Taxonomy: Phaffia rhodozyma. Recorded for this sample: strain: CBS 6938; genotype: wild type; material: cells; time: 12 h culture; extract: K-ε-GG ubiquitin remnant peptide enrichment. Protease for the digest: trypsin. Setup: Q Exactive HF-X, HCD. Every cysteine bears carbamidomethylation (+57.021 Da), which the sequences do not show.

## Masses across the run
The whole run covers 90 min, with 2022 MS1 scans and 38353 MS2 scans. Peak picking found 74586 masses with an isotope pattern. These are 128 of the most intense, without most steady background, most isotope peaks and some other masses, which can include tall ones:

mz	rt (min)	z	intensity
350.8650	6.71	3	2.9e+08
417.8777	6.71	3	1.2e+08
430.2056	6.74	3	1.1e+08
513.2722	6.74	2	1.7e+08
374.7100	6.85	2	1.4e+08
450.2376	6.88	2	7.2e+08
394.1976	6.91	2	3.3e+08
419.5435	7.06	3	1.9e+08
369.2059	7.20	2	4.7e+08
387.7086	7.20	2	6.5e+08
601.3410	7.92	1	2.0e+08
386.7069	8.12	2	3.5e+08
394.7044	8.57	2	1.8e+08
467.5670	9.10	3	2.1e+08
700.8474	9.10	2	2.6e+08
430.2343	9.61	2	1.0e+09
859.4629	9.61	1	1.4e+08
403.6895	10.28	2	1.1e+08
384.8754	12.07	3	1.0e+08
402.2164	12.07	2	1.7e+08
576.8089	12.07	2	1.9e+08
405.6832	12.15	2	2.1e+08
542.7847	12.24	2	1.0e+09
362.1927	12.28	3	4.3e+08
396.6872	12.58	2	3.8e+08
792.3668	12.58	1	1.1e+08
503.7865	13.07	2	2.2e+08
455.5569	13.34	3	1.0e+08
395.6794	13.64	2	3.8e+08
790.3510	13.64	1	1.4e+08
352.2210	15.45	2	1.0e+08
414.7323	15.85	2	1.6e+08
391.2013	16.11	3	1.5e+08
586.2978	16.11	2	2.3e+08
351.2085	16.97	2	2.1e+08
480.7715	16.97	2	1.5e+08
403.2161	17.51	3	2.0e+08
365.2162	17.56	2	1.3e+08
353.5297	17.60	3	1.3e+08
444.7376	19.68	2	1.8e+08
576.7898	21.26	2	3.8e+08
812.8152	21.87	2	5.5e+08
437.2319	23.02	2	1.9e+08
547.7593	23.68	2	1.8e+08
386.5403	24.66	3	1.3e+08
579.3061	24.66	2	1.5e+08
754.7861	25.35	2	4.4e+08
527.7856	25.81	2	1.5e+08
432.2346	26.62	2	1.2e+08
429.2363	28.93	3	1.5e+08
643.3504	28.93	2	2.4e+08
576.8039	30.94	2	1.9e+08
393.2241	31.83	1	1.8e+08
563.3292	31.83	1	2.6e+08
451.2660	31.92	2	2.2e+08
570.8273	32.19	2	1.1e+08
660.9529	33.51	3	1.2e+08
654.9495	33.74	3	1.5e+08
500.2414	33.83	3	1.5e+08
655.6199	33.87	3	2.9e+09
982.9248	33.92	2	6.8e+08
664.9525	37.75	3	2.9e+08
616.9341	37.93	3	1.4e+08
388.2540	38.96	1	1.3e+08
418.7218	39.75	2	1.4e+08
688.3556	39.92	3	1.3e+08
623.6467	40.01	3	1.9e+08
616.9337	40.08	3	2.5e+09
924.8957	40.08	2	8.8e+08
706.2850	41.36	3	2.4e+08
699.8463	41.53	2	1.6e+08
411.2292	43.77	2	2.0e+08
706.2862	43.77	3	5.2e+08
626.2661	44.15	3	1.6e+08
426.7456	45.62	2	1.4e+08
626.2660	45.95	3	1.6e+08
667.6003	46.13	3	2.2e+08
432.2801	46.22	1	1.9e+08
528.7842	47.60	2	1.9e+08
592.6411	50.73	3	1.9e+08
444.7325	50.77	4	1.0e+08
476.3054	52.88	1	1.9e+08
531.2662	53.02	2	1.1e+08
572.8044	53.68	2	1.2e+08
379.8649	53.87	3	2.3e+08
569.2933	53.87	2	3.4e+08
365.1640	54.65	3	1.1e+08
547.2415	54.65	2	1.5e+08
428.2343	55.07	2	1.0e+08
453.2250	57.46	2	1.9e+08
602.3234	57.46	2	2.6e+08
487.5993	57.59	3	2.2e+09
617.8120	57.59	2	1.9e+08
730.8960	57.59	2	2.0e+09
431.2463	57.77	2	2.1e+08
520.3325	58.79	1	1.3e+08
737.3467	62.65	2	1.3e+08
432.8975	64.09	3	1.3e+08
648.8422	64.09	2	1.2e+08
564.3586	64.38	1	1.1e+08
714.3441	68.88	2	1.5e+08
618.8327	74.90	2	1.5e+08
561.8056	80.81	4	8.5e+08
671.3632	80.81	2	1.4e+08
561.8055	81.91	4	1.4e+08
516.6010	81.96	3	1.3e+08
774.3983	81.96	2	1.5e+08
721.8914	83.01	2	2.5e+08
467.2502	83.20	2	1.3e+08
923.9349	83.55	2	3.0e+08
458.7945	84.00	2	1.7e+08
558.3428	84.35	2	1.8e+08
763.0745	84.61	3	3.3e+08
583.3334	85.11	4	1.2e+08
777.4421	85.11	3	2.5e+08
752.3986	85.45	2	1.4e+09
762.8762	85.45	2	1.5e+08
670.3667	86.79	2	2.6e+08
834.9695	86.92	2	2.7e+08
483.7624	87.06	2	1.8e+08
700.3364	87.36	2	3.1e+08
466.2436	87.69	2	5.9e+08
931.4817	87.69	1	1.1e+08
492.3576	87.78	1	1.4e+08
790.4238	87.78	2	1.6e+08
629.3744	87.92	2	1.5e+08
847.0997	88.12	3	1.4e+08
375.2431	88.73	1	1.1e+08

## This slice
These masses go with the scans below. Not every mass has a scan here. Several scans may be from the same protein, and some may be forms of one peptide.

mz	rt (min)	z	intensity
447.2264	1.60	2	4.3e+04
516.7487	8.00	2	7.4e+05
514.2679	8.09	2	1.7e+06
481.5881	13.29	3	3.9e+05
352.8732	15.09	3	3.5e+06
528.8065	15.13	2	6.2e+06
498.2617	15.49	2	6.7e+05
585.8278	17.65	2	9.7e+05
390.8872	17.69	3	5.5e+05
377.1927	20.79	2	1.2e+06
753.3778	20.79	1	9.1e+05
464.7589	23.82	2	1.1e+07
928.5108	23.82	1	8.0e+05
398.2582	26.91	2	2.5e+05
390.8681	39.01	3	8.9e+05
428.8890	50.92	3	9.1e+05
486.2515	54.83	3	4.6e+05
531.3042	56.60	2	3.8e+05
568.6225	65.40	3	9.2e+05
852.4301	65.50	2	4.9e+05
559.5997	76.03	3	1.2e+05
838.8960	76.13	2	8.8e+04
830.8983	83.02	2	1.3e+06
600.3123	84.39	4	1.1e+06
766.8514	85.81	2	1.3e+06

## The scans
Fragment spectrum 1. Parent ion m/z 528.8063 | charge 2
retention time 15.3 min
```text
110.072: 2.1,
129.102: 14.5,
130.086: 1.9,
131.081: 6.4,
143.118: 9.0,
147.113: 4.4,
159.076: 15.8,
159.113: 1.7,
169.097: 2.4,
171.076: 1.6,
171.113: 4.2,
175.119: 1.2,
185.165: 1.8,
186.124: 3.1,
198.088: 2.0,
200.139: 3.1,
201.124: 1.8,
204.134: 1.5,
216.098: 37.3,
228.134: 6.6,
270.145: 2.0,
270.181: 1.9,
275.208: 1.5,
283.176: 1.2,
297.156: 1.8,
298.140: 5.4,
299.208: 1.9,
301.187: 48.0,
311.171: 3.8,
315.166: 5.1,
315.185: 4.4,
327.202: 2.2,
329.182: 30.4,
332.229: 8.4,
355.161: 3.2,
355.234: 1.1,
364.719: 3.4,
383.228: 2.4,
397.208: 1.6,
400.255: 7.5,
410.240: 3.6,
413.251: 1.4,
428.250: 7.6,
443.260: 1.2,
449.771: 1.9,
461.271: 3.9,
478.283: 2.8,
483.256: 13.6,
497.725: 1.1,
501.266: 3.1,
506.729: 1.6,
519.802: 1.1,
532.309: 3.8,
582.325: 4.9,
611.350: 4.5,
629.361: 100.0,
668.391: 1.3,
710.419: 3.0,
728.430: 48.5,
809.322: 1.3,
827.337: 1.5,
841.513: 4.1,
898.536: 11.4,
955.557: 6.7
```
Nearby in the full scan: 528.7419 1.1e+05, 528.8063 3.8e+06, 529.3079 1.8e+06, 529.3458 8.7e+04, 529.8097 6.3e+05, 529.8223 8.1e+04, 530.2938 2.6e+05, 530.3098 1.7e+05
Plausible peptides:
#1 TGGIVPAEGKK (prob. 0.99)
Source protein: Nuclear localization sequence binding protein (A0A0F7SUG4, Phaffia rhodozyma)
Interpreted peaks: y6 629.361, y7 728.430, a4 301.187, b3 216.098, b4 329.182, b2 159.076, y1-H2O 129.102, PAEGK internal 483.256, y9 898.536, GI-CO internal 143.118, y3 332.229, b5 428.250, a5 400.255, y10 955.557, GGI internal 228.134, a2 131.081, PAE internal 298.140, EGK internal 315.166, y6-H2O 611.350, y1 147.113, y6++ 315.185, GI internal 171.113, y8 841.513, y4 461.271, y5 532.309, b4-H2O 311.171, b5-H2O 410.240, y7++ 364.719, PAEG internal 355.161, GK internal 186.124, y7-H2O 710.419, y10++ 478.283, PA internal 169.097, GGIV internal 327.202, b3-H2O 198.088, GIV internal 270.181, y9++ 449.771, y1-NH3 130.086, EGK-H2O internal 297.156, VPAE internal 397.208, y2 275.208, y4-H2O 443.260, p-H2O++ 519.802

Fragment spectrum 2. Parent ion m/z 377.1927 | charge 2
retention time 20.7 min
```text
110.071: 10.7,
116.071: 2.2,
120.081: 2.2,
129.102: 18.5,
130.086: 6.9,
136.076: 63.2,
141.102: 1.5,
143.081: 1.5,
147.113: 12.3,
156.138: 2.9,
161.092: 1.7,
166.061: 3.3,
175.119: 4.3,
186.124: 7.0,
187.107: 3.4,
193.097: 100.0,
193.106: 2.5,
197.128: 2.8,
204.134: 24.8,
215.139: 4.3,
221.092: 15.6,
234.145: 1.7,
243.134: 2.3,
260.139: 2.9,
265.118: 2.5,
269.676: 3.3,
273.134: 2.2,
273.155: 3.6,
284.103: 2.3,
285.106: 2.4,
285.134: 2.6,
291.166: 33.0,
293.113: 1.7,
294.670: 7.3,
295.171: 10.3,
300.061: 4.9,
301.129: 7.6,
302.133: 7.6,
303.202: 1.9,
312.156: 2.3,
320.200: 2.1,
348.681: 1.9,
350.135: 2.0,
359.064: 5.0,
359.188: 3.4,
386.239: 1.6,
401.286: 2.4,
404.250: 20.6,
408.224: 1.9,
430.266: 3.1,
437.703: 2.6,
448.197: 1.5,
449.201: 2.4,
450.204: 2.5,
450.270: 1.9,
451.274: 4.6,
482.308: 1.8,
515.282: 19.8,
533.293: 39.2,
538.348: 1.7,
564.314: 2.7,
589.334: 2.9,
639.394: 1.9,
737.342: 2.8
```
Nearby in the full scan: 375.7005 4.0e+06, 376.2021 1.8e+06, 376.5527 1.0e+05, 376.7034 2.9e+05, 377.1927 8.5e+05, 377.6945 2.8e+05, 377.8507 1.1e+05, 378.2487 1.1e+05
Plausible peptides:
#1 GYELSGK (prob. 0.99)
Source protein: Nuclear localization sequence binding protein (A0A0F7SUG4, Phaffia rhodozyma)
Interpreted peaks: a2 193.097, imm Y 136.076, y5 533.293, y3 291.166, y2 204.134, y4 404.250, y5-H2O 515.282, y1-H2O 129.102, b2 221.092, y1 147.113, y2-H2O 186.124, y1-NH3 130.086, EL-CO internal 215.139, y3-H2O 273.155, y2-NH3 187.107, YE-CO internal 265.118, EL internal 243.134, b3 350.135, y6++ 348.681, YE internal 293.113, y4-H2O 386.239

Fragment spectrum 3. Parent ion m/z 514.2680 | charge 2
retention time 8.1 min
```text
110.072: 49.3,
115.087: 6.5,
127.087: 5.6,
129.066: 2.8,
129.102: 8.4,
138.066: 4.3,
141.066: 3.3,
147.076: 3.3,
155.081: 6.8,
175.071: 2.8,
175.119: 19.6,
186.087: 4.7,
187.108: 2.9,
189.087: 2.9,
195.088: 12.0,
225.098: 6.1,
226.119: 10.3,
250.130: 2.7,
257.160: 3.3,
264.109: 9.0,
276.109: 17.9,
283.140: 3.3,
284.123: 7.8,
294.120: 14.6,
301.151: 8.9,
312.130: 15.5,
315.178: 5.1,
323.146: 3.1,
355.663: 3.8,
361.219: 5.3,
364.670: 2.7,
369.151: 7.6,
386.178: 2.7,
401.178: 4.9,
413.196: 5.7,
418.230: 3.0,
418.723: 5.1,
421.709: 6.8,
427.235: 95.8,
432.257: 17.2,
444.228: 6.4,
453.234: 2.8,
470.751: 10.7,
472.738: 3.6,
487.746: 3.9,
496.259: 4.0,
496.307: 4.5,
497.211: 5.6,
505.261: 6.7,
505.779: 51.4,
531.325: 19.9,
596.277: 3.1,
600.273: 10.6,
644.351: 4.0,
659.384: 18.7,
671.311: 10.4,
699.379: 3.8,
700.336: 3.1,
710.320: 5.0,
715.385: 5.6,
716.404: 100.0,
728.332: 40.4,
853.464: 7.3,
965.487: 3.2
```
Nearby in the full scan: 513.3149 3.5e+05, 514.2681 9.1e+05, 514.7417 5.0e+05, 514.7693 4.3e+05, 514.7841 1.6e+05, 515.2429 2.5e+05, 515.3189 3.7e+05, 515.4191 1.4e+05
Plausible peptides:
#1 SSHGQVASVR (prob. 0.99)
Source protein: Nuclear localization sequence binding protein (A0A0F7SUG4, Phaffia rhodozyma)
Interpreted peaks: y7 716.404, y8++ 427.235, imm H 110.072, y5 531.325, y1 175.119, y6 659.384, y4 432.257, b3 312.130, b3-H2O 294.120, HG internal 195.088, y9++ 470.751, b4 369.151, y8 853.464, p-H2O++ 505.261, SH internal 225.098, b5 497.211, y3 361.219, y8-NH3++ 418.723, GQ internal 186.087, y7-NH3 699.379, a2 147.076, y2-NH3 257.160, HGQ internal 323.146, b6 596.277, y8-H2O++ 418.230, SV internal 187.108, b2 175.071

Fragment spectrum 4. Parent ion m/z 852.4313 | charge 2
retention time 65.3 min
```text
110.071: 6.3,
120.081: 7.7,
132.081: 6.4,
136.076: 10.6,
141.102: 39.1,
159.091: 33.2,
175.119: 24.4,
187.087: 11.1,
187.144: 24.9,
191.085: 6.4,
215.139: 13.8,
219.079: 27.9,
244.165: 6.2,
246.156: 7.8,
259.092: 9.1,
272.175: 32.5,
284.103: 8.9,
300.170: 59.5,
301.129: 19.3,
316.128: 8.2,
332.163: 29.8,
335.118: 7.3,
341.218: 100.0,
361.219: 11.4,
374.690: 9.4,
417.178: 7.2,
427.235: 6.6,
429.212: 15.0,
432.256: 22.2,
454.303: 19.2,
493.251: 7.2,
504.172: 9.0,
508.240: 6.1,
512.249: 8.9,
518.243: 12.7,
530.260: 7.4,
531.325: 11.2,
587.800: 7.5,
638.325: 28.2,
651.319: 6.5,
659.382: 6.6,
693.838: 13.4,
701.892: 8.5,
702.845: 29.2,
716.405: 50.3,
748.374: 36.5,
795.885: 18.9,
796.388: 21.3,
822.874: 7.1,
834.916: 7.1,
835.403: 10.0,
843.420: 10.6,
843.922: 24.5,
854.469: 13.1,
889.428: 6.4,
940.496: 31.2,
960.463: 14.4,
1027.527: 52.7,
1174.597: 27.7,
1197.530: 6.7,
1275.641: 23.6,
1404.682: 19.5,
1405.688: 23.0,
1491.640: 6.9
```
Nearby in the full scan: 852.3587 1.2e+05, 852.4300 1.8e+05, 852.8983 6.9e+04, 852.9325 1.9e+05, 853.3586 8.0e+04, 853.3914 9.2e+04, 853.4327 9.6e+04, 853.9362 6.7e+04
Compared with scan 3, the neutral mass is about 676.33 Da heavier. Recurring here: scan 3's y1, y3, y4, y5, y6, y7 and y8++.
Plausible peptides:
#1 LWETFSSHGQVASVR (prob. 0.99)
Source protein: Nuclear localization sequence binding protein (A0A0F7SUG4, Phaffia rhodozyma)
Interpreted peaks: b2 300.170, y10 1027.527, y7 716.405, imm W 159.091, a2 272.175, y9 940.496, y13++ 702.845, y12++ 638.325, y11 1174.597, y1 175.119, y12 1275.641, y13 M+1 1405.688, y4 432.256, y14++ M+1 796.388, y13 1404.682, y14++ 795.885, b3 429.212, y13-H2O++ 693.838, y3 361.219, y5 531.325, p-H2O++ 843.420, b4-H2O 512.249, WE internal 316.128, imm F 120.081, y11++ 587.800, b4 530.260, WET internal 417.178, y6 659.382, y8++ 427.235, imm H 110.071

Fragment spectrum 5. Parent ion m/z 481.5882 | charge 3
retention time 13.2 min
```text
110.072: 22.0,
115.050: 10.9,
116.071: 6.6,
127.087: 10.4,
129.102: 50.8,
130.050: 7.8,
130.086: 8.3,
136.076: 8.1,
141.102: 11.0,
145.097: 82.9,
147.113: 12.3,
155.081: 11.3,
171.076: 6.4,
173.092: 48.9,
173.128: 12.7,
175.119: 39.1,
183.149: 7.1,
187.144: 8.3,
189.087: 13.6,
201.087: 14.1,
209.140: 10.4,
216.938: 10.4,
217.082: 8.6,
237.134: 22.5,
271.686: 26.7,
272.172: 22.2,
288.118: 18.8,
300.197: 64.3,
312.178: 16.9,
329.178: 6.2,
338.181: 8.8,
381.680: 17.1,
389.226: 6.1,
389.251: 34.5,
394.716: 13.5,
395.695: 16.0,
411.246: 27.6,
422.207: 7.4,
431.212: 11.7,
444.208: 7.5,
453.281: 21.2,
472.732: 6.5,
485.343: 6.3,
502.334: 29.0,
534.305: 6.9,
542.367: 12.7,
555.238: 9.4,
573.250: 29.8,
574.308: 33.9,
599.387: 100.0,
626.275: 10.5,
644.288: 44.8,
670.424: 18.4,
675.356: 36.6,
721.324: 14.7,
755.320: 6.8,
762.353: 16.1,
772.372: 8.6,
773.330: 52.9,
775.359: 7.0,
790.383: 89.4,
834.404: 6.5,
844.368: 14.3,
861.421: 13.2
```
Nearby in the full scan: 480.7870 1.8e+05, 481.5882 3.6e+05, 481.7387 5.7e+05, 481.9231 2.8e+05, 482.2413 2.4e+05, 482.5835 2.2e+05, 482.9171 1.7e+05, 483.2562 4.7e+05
Plausible peptides:
#1 KADEEAEAPLK[GG]K (prob. 0.99)
Source protein: Nuclear localization sequence binding protein (A0A0F7SUG4, Phaffia rhodozyma)
Interpreted peaks: y4 599.387, y4++ 300.197, b7 773.330, y1-H2O 129.102, b6 644.288, y2 389.251, b5 573.250, y3 502.334, PLK[GG] internal 453.281, y5 670.424, b8 844.368, y1 147.113, b6-H2O 626.275, b5-H2O 555.238, y1-NH3 130.086, b4 444.208, b7-H2O 755.320
Likely also present: TADTYVHR/2 at m/z 481.74, with b2 173.092, y1 175.119, b3 288.118, y2 312.178, y3 411.246, y4 574.308, y5 675.356, y6 790.383, y7 861.421

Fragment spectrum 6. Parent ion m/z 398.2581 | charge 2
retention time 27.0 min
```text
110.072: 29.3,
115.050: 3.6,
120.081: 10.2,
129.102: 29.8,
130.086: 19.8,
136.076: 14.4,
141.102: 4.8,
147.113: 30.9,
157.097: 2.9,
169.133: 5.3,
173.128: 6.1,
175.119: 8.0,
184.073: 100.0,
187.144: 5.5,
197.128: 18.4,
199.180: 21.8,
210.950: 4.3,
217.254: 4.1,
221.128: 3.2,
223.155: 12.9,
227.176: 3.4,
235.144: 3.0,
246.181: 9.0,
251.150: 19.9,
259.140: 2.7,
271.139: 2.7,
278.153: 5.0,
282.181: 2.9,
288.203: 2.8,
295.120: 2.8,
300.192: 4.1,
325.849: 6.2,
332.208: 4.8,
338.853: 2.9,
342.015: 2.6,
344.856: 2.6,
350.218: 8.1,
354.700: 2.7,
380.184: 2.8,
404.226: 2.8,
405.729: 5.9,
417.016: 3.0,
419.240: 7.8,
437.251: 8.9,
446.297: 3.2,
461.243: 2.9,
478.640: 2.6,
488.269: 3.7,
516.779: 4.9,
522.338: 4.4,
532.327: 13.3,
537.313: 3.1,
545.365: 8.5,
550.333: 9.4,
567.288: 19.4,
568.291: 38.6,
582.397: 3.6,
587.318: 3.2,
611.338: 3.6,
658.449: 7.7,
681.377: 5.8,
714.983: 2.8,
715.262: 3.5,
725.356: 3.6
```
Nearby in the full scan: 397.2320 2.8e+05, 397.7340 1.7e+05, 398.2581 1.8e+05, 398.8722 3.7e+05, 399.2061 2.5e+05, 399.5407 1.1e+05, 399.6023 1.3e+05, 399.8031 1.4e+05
Plausible peptides:
#1 HLVSIVK (prob. 0.99)
Source protein: PAN2-PAN3 deadenylation complex catalytic subunit PAN2 (PAN2, A0A0F7SK79, Phaffia rhodozyma)
Interpreted peaks: y1 147.113, y1-H2O 129.102, imm H 110.072, b2 251.150, y1-NH3 130.086, b5-H2O 532.327, a2 223.155, b5 550.333, y2 246.181, b4 437.251, y5 545.365, b3 350.218, b4-H2O 419.240, y6 658.449, b3-H2O 332.208, a5 522.338, LVS internal 300.192, y4 446.297, LVS-H2O internal 282.181

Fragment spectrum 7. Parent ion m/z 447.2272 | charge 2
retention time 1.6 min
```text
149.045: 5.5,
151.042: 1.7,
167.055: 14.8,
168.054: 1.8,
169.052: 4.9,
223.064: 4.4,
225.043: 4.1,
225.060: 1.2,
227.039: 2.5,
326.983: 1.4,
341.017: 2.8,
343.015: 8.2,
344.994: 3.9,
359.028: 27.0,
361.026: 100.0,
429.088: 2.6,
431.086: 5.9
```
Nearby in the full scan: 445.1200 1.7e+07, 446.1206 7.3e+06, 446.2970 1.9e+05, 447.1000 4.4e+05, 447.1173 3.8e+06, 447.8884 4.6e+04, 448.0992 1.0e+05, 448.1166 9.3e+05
Plausible peptides:
#1 KPYQSDR (prob. 0.30)
#2 other (prob. 0.70)
Source protein: Nuclear localization sequence binding protein (A0A0F7SUG4, Phaffia rhodozyma), if the peptide is right
Interpreted peaks: nothing assigned

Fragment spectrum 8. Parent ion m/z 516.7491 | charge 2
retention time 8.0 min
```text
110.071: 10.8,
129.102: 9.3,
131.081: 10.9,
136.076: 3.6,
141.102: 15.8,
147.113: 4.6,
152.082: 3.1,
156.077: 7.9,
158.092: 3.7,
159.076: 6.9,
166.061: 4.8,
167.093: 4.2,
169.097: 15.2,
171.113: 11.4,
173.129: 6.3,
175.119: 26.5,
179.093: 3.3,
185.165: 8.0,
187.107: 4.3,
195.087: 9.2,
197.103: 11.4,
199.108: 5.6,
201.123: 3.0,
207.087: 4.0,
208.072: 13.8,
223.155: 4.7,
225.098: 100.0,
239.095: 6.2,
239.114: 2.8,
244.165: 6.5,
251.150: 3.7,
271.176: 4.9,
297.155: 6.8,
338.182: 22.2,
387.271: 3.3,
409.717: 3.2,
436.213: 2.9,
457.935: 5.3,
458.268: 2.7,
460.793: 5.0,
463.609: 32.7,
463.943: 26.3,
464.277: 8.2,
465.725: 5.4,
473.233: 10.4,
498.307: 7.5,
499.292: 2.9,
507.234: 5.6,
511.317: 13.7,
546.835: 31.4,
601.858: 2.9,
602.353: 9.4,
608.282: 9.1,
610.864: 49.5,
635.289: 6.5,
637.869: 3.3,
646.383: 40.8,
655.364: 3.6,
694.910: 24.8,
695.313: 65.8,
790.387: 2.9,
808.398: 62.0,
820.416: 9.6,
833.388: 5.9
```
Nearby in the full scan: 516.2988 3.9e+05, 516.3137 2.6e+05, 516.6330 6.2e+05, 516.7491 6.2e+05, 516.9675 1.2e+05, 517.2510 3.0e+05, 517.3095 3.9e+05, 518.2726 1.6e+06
Plausible peptides:
#1 SHISTACTR (prob. 0.98)
Source protein: PAN2-PAN3 deadenylation complex catalytic subunit PAN2 (PAN2, A0A0F7SK79, Phaffia rhodozyma)
Interpreted peaks: b2 225.098, y6 695.313, y7 808.398, y1 175.119, b3 338.182, a2 197.103, imm H 110.071, y8++ 473.233, y5 608.282, IS-CO internal 173.129, y4 507.234, HI-CO internal 223.155, b2-H2O 207.087, y1-NH3 158.092, HI internal 251.150, IS internal 201.123, y7-H2O 790.387

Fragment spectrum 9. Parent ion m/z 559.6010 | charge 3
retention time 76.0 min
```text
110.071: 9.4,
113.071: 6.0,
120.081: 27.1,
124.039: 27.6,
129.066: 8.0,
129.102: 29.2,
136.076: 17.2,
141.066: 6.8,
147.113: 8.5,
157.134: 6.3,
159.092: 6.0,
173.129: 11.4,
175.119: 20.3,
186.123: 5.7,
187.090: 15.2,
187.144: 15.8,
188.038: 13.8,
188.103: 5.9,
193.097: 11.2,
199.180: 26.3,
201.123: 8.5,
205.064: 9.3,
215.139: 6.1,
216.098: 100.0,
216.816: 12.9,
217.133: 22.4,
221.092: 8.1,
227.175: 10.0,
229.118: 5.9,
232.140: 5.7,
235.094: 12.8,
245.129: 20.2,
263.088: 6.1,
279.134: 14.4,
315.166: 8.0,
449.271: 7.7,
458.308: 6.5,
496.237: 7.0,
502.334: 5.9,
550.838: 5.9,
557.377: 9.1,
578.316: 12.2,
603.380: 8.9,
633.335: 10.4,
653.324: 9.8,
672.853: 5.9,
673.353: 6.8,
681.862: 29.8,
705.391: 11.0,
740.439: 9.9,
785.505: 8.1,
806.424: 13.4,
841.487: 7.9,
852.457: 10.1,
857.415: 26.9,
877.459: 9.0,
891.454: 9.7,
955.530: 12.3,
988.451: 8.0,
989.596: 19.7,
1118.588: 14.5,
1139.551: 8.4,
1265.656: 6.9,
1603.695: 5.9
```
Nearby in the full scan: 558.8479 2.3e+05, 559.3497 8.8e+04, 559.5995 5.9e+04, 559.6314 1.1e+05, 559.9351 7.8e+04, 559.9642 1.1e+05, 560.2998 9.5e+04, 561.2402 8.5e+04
Plausible peptides:
#1 GM[Oxidation]GYIDFADLESSKK (prob. 0.90)
Source protein: Nuclear localization sequence binding protein (A0A0F7SUG4, Phaffia rhodozyma)
Interpreted peaks: y1-H2O 129.102, imm F 120.081, imm Y 136.076, y7 806.424, y5 578.316, b2 205.064, y8 877.459, y1 147.113, y10 1139.551, y4 449.271, b2-CH4SO 141.066
Likely also present: TNVPFYNTHTLLTR/3 at m/z 559.63, with y1 175.119, b2 216.098, b3 315.166, y4 502.334, y5 603.380, y6 740.439, y7 841.487, y8 955.530, y9 1118.588, y10 1265.656

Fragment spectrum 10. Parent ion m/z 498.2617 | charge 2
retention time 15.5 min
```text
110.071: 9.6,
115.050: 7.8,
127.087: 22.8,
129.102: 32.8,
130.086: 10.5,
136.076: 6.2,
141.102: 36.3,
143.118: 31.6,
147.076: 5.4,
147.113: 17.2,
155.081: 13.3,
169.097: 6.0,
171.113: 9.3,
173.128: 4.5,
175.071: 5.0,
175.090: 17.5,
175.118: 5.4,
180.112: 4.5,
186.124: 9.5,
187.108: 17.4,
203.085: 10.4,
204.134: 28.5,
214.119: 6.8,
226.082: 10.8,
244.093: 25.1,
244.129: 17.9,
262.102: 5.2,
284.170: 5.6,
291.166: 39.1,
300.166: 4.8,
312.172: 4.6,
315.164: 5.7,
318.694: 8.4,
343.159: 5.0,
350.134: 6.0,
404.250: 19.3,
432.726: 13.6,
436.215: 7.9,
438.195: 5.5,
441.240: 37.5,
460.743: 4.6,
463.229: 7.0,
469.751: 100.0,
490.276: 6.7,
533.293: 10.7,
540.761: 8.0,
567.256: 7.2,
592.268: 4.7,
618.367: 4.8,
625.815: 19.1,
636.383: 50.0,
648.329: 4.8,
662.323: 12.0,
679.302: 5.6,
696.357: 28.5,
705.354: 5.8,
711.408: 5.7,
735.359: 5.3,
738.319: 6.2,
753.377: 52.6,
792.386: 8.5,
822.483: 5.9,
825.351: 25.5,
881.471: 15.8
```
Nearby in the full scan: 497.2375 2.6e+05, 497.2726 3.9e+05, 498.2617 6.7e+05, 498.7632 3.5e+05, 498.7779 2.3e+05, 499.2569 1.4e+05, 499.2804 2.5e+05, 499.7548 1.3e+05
Against scan 2, the neutral mass is about 242.14 Da heavier. The peaks in common include scan 2's y1, y2, y3, y4 and y5. Moved by the same mass: scan 2's b2 to 463.229 (b3 here), b3 to 592.268 (b4 here).
Plausible peptides:
#1 K[GG]GYELSGK (prob. 0.99)
Source protein: Nuclear localization sequence binding protein (A0A0F7SUG4, Phaffia rhodozyma)
Interpreted peaks: y7 753.377, y3 291.166, y1-H2O 129.102, y2 204.134, y6 696.357, y4 404.250, y2-NH3 187.108, y1 147.113, y5 533.293, y1-NH3 130.086, y2-H2O 186.124, b6 792.386, b3 463.229, imm Y 136.076, GYE internal 350.134, b5 705.354, b2 300.166, b4 592.268

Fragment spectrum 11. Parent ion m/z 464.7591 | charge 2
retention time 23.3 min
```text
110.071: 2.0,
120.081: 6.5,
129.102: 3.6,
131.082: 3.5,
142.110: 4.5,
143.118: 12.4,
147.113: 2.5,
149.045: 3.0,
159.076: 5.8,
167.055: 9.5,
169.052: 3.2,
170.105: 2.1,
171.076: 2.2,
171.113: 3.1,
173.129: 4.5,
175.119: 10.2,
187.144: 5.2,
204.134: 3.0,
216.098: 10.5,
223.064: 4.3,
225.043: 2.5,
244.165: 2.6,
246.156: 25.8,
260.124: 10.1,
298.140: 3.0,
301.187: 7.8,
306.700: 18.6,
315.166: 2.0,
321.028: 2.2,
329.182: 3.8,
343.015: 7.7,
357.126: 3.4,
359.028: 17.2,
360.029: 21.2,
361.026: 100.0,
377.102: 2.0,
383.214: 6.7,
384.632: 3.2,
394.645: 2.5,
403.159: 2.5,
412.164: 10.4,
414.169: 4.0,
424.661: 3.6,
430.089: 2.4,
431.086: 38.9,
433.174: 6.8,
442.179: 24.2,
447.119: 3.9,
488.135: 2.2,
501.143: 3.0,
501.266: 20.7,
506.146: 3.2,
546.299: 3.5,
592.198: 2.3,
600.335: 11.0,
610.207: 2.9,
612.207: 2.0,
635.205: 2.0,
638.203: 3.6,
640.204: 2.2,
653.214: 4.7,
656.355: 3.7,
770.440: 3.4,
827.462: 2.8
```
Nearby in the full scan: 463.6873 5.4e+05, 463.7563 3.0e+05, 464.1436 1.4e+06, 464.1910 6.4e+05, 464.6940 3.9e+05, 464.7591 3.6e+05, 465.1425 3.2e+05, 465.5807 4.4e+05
Relative to scan 1, this peptide measures about 128.09 Da lighter. Recurring here: scan 1's b2, b3, b4 and y1. Moved by the same mass: that scan's y3 to 204.134 (y2 here), y6 to 501.266 (y5 here), y7 to 600.335 (y6 here), y9 to 770.440 (y8 here), y10 to 827.462 (y9 here).
Plausible peptides:
#1 TGGIVPAEGK (prob. 0.90)
Source protein: Nuclear localization sequence binding protein (A0A0F7SUG4, Phaffia rhodozyma)
Interpreted peaks: y5 501.266, y6 600.335, b3 216.098, a4 301.187, b2 159.076, b4 329.182, y1-H2O 129.102, a2 131.082, y8 770.440, y2 204.134, y9 827.462, y1 147.113, y3-H2O 315.166

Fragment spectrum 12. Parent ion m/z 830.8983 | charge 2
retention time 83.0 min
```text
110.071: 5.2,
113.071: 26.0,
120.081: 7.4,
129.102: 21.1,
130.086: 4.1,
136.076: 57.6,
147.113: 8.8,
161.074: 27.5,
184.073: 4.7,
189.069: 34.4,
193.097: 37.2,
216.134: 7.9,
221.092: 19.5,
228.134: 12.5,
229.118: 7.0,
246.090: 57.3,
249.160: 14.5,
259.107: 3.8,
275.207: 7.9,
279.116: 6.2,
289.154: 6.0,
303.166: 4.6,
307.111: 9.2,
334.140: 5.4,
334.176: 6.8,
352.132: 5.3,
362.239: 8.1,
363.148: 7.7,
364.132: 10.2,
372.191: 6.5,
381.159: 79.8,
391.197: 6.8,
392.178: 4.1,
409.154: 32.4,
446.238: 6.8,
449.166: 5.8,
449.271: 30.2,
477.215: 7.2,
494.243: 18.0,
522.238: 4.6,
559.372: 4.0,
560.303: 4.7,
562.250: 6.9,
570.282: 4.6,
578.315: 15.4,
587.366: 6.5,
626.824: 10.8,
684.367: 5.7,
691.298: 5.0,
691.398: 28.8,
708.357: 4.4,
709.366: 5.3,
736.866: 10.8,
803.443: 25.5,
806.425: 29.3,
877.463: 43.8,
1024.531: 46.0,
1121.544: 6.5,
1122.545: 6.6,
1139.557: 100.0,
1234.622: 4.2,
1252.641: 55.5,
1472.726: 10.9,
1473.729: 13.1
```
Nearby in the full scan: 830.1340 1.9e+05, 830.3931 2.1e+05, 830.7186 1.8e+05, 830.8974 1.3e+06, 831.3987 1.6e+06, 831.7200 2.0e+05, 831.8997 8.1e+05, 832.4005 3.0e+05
Compared with scan 9, this peptide measures about 16.00 Da lighter. The peaks in common include that scan's y1, y4, y5, y7, y8 and y10. Shifted by that mass: scan 9's b2 to 189.069.
Plausible peptides:
#1 GMGYIDFADLESSKK (prob. 0.99)
Source protein: Nuclear localization sequence binding protein (A0A0F7SUG4, Phaffia rhodozyma)
Interpreted peaks: y10 1139.557, a4 381.159, imm Y 136.076, b3 246.090, y11 1252.641, y9 1024.531, y8 877.463, GY-CO internal 193.097, b2 189.069, b4 409.154, y4 449.271, y7 806.425, y6 691.398, a2 161.074, y1-H2O 129.102, GY internal 221.092, a5 494.243, y5 578.315, y13 M+1 1473.729, y13 1472.726, y13++ 736.866, y11++ 626.824, y1 147.113, y3 362.239, SK internal 216.134, y2 275.207, imm F 120.081, ID internal 229.118, GYI internal 334.176, y10-H2O M+1 1122.545, y10-H2O 1121.544, DFAD internal 449.166, DFA internal 334.140, MGY internal 352.132, y5-H2O 560.303, y10++ 570.282, SSK internal 303.166, b5 522.238, y12++ 708.357, y11-H2O 1234.622, y1-NH3 130.086, YID internal 392.178

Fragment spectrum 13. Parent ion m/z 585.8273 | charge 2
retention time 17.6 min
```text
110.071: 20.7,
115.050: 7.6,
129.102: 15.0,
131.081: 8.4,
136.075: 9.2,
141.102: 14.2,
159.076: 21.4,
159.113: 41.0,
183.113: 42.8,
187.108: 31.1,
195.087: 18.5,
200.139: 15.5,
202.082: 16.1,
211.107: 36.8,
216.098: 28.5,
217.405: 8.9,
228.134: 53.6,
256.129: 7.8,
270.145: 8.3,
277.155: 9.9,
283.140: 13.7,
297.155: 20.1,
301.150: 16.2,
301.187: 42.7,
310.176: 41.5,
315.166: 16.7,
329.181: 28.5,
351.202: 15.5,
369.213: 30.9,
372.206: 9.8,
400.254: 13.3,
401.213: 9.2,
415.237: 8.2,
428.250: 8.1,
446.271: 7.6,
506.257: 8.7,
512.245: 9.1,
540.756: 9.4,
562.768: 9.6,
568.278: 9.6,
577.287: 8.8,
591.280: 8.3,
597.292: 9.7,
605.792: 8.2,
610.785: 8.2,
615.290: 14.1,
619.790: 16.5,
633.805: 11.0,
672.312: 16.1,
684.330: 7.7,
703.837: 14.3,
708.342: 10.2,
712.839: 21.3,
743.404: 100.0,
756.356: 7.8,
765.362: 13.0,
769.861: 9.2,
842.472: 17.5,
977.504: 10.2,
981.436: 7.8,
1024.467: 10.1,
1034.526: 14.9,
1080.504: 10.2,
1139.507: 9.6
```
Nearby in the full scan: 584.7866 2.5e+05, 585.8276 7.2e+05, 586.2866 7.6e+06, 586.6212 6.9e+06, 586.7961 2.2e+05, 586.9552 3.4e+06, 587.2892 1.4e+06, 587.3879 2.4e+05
Relative to scan 1, the neutral mass is about 114.04 Da heavier. Recurring here: that scan's b2, b3, b4 and b5. Moved by the same mass, divided by the ion's charge: that scan's y3 to 446.271, y6 to 743.404, y6++ to 372.206, y7 to 842.472.
Plausible peptides:
#1 TGGIVPAEGK[GG]K (prob. 0.98)
Source protein: Nuclear localization sequence binding protein (A0A0F7SUG4, Phaffia rhodozyma)
Interpreted peaks: y6 743.404, GGI internal 228.134, a4 301.187, b4 329.181, b3 216.098, b2 159.076, y7 842.472, y5-NH3++ 315.166, y1-H2O 129.102, a5 400.254, y6++ 372.206, a2 131.081, b5 428.250, y3 446.271

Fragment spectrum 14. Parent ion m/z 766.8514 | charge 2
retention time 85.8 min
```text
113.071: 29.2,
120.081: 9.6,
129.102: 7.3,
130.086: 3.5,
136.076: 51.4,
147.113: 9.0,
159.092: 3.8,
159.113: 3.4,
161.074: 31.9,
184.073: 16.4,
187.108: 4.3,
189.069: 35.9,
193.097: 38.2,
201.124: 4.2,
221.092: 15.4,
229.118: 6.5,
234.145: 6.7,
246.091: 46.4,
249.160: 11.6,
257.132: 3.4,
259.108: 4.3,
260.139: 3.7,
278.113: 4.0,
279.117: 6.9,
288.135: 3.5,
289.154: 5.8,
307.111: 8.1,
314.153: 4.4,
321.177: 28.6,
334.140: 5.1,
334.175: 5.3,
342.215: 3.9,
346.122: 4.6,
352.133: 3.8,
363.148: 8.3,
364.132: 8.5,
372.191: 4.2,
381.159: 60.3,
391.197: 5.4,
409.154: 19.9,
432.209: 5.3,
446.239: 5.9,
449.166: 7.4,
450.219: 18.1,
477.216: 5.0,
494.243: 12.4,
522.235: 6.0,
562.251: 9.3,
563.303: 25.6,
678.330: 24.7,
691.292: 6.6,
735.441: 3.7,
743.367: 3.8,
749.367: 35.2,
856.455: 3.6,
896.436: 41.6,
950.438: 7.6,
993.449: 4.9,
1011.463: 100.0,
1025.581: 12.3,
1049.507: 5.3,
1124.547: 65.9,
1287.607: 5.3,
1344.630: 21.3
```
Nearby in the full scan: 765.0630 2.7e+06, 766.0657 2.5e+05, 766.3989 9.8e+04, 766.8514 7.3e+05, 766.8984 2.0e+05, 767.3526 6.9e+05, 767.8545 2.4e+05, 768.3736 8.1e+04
Relative to scan 12, the neutral mass is about 128.09 Da lighter. Recurring here: that scan's b2, b3, b4, b5 and y1. Shifted by that mass: scan 12's y3 to 234.145 (y2 here), y4 to 321.177 (y3 here), y5 to 450.219 (y4 here), y6 to 563.303 (y5 here), y7 to 678.330 (y6 here).
Plausible peptides:
#1 GMGYIDFADLESSK (prob. 0.99)
Source protein: Nuclear localization sequence binding protein (A0A0F7SUG4, Phaffia rhodozyma)
Interpreted peaks: y9 1011.463, y10 1124.547, a4 381.159, imm Y 136.076, b3 246.091, y8 896.436, GY-CO internal 193.097, b2 189.069, y7 749.367, a2 161.074, y3 321.177, y5 563.303, y6 678.330, y12 1344.630, b4 409.154, y4 450.219, GY internal 221.092, a5 494.243, imm F 120.081, y1 147.113, DFAD internal 449.166, y1-H2O 129.102, y2 234.145, ID internal 229.118, b5 522.235, y11 1287.607, GYI internal 334.175, y4-H2O 432.209, DFA internal 334.140, y9-H2O 993.449, ID-CO internal 201.124, MGY internal 352.133, y1-NH3 130.086

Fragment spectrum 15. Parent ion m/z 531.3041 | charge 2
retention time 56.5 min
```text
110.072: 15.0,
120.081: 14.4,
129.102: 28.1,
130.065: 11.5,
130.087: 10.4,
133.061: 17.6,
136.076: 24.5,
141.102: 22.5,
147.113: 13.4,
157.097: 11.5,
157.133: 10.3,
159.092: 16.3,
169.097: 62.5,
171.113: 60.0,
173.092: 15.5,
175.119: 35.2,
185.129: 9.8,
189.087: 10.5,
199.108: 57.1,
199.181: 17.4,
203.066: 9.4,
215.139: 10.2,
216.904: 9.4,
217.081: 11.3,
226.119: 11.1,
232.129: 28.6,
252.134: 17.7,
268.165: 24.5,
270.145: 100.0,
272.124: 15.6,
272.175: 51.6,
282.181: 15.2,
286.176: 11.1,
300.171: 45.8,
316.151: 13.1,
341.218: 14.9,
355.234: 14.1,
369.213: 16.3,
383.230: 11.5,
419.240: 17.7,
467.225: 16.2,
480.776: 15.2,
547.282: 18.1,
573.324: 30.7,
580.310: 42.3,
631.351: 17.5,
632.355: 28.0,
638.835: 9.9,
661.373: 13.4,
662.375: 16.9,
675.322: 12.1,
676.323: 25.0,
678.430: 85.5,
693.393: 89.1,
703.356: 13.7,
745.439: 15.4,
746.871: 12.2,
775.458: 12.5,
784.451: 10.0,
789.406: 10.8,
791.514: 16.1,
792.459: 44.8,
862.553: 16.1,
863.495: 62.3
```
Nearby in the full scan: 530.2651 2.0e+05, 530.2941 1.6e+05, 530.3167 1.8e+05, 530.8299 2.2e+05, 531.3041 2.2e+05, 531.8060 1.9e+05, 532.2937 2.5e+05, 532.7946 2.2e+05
Plausible peptides:
#1 TPAVIIYER (prob. 0.99)
Source protein: PAN2-PAN3 deadenylation complex catalytic subunit PAN2 (PAN2, A0A0F7SK79, Phaffia rhodozyma)
Interpreted peaks: b3 270.145, y5 693.393, y7 863.495, a2 171.113, b2 199.108, y6 792.459, y4 580.310, y1 175.119, PAV internal 268.165, imm Y 136.076, b3-H2O 252.134, b4 369.213, y3 467.225, y8++ 480.776, a4 341.218

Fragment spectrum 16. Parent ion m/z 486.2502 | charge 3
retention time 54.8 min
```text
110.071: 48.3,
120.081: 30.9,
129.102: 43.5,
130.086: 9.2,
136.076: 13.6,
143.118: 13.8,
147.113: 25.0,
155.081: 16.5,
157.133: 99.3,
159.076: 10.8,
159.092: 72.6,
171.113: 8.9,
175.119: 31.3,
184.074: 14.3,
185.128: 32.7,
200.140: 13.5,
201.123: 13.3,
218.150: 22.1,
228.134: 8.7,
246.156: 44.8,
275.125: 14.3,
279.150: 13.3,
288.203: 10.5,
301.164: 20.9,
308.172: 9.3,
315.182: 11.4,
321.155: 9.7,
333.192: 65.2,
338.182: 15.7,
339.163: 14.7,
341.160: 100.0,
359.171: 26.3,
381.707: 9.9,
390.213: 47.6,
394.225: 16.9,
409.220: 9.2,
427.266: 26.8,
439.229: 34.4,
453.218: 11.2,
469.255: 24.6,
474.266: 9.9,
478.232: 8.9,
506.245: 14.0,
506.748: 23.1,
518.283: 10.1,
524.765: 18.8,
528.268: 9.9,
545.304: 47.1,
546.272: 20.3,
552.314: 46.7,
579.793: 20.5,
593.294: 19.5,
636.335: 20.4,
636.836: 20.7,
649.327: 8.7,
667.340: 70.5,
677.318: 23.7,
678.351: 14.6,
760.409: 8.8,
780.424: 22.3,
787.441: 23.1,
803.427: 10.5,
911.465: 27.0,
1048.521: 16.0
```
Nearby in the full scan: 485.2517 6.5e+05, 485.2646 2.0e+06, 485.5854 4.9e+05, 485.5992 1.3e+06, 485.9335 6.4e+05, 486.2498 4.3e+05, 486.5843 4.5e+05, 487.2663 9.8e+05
Plausible peptides:
#1 TGIHHMIDLTYR (prob. 0.99)
Source protein: PAN2-PAN3 deadenylation complex catalytic subunit PAN2 (PAN2, A0A0F7SK79, Phaffia rhodozyma)
Interpreted peaks: y5 667.340, imm H 110.071, y4 552.314, y3 439.229, y1 175.119, y7 911.465, b6 677.318, y6 780.424, b5 546.272, y9++ 593.294, y8++ 524.765, y8 1048.521, y2 338.182, b6++ 339.163, y11++ 678.351, imm Y 136.076, b8++ 453.218, b2 159.076, a5 518.283, y6-H2O++ 381.707, b5-H2O 528.268, y2-NH3 321.155, GIH internal 308.172, b4 409.220, y5-H2O 649.327

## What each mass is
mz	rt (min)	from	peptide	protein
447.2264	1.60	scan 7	KPYQSDR (only a guess)	Nuclear localization sequence binding protein (A0A0F7SUG4), if the peptide is right
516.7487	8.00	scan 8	SHISTACTR	PAN2
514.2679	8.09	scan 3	SSHGQVASVR	Nuclear localization sequence binding protein (A0A0F7SUG4)
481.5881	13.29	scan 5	KADEEAEAPLK[GG]K	Nuclear localization sequence binding protein (A0A0F7SUG4)
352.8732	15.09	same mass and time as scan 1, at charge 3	TGGIVPAEGKK	Nuclear localization sequence binding protein (A0A0F7SUG4)
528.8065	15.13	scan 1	TGGIVPAEGKK	Nuclear localization sequence binding protein (A0A0F7SUG4)
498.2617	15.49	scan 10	K[GG]GYELSGK	Nuclear localization sequence binding protein (A0A0F7SUG4)
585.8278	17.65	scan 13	TGGIVPAEGK[GG]K	Nuclear localization sequence binding protein (A0A0F7SUG4)
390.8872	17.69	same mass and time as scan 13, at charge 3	TGGIVPAEGK[GG]K	Nuclear localization sequence binding protein (A0A0F7SUG4)
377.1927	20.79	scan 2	GYELSGK	Nuclear localization sequence binding protein (A0A0F7SUG4)
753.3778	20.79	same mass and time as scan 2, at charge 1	GYELSGK	Nuclear localization sequence binding protein (A0A0F7SUG4)
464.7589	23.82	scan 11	TGGIVPAEGK	Nuclear localization sequence binding protein (A0A0F7SUG4)
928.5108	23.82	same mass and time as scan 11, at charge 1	TGGIVPAEGK	Nuclear localization sequence binding protein (A0A0F7SUG4)
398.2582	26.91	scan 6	HLVSIVK	PAN2
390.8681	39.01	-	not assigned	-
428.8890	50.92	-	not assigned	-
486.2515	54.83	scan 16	TGIHHMIDLTYR	PAN2
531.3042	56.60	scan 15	TPAVIIYER	PAN2
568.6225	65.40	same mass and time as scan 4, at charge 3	LWETFSSHGQVASVR	Nuclear localization sequence binding protein (A0A0F7SUG4)
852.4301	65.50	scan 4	LWETFSSHGQVASVR	Nuclear localization sequence binding protein (A0A0F7SUG4)
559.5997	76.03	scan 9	GM[Oxidation]GYIDFADLESSKK	Nuclear localization sequence binding protein (A0A0F7SUG4)
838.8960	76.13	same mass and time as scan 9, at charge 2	GM[Oxidation]GYIDFADLESSKK	Nuclear localization sequence binding protein (A0A0F7SUG4)
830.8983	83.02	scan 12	GMGYIDFADLESSKK	Nuclear localization sequence binding protein (A0A0F7SUG4)
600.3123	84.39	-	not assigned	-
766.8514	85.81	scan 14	GMGYIDFADLESSK	Nuclear localization sequence binding protein (A0A0F7SUG4)

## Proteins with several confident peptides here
- Scans 1, 2, 3, 4, 5, 9, 10, 11, 12, 13 and 14: 9 peptides of Nuclear localization sequence binding protein (A0A0F7SUG4, Phaffia rhodozyma). These scans cover residues 187-198, 263-284, 335-349 and 463-473 of its 477 residues. Scan 7 may belong here too.
- Scans 6, 8, 15 and 16: 4 peptides of PAN2-PAN3 deadenylation complex catalytic subunit PAN2 (PAN2, A0A0F7SK79, Phaffia rhodozyma). These scans cover residues 556-564, 697-708, 847-853 and 892-900 of its 1321 residues.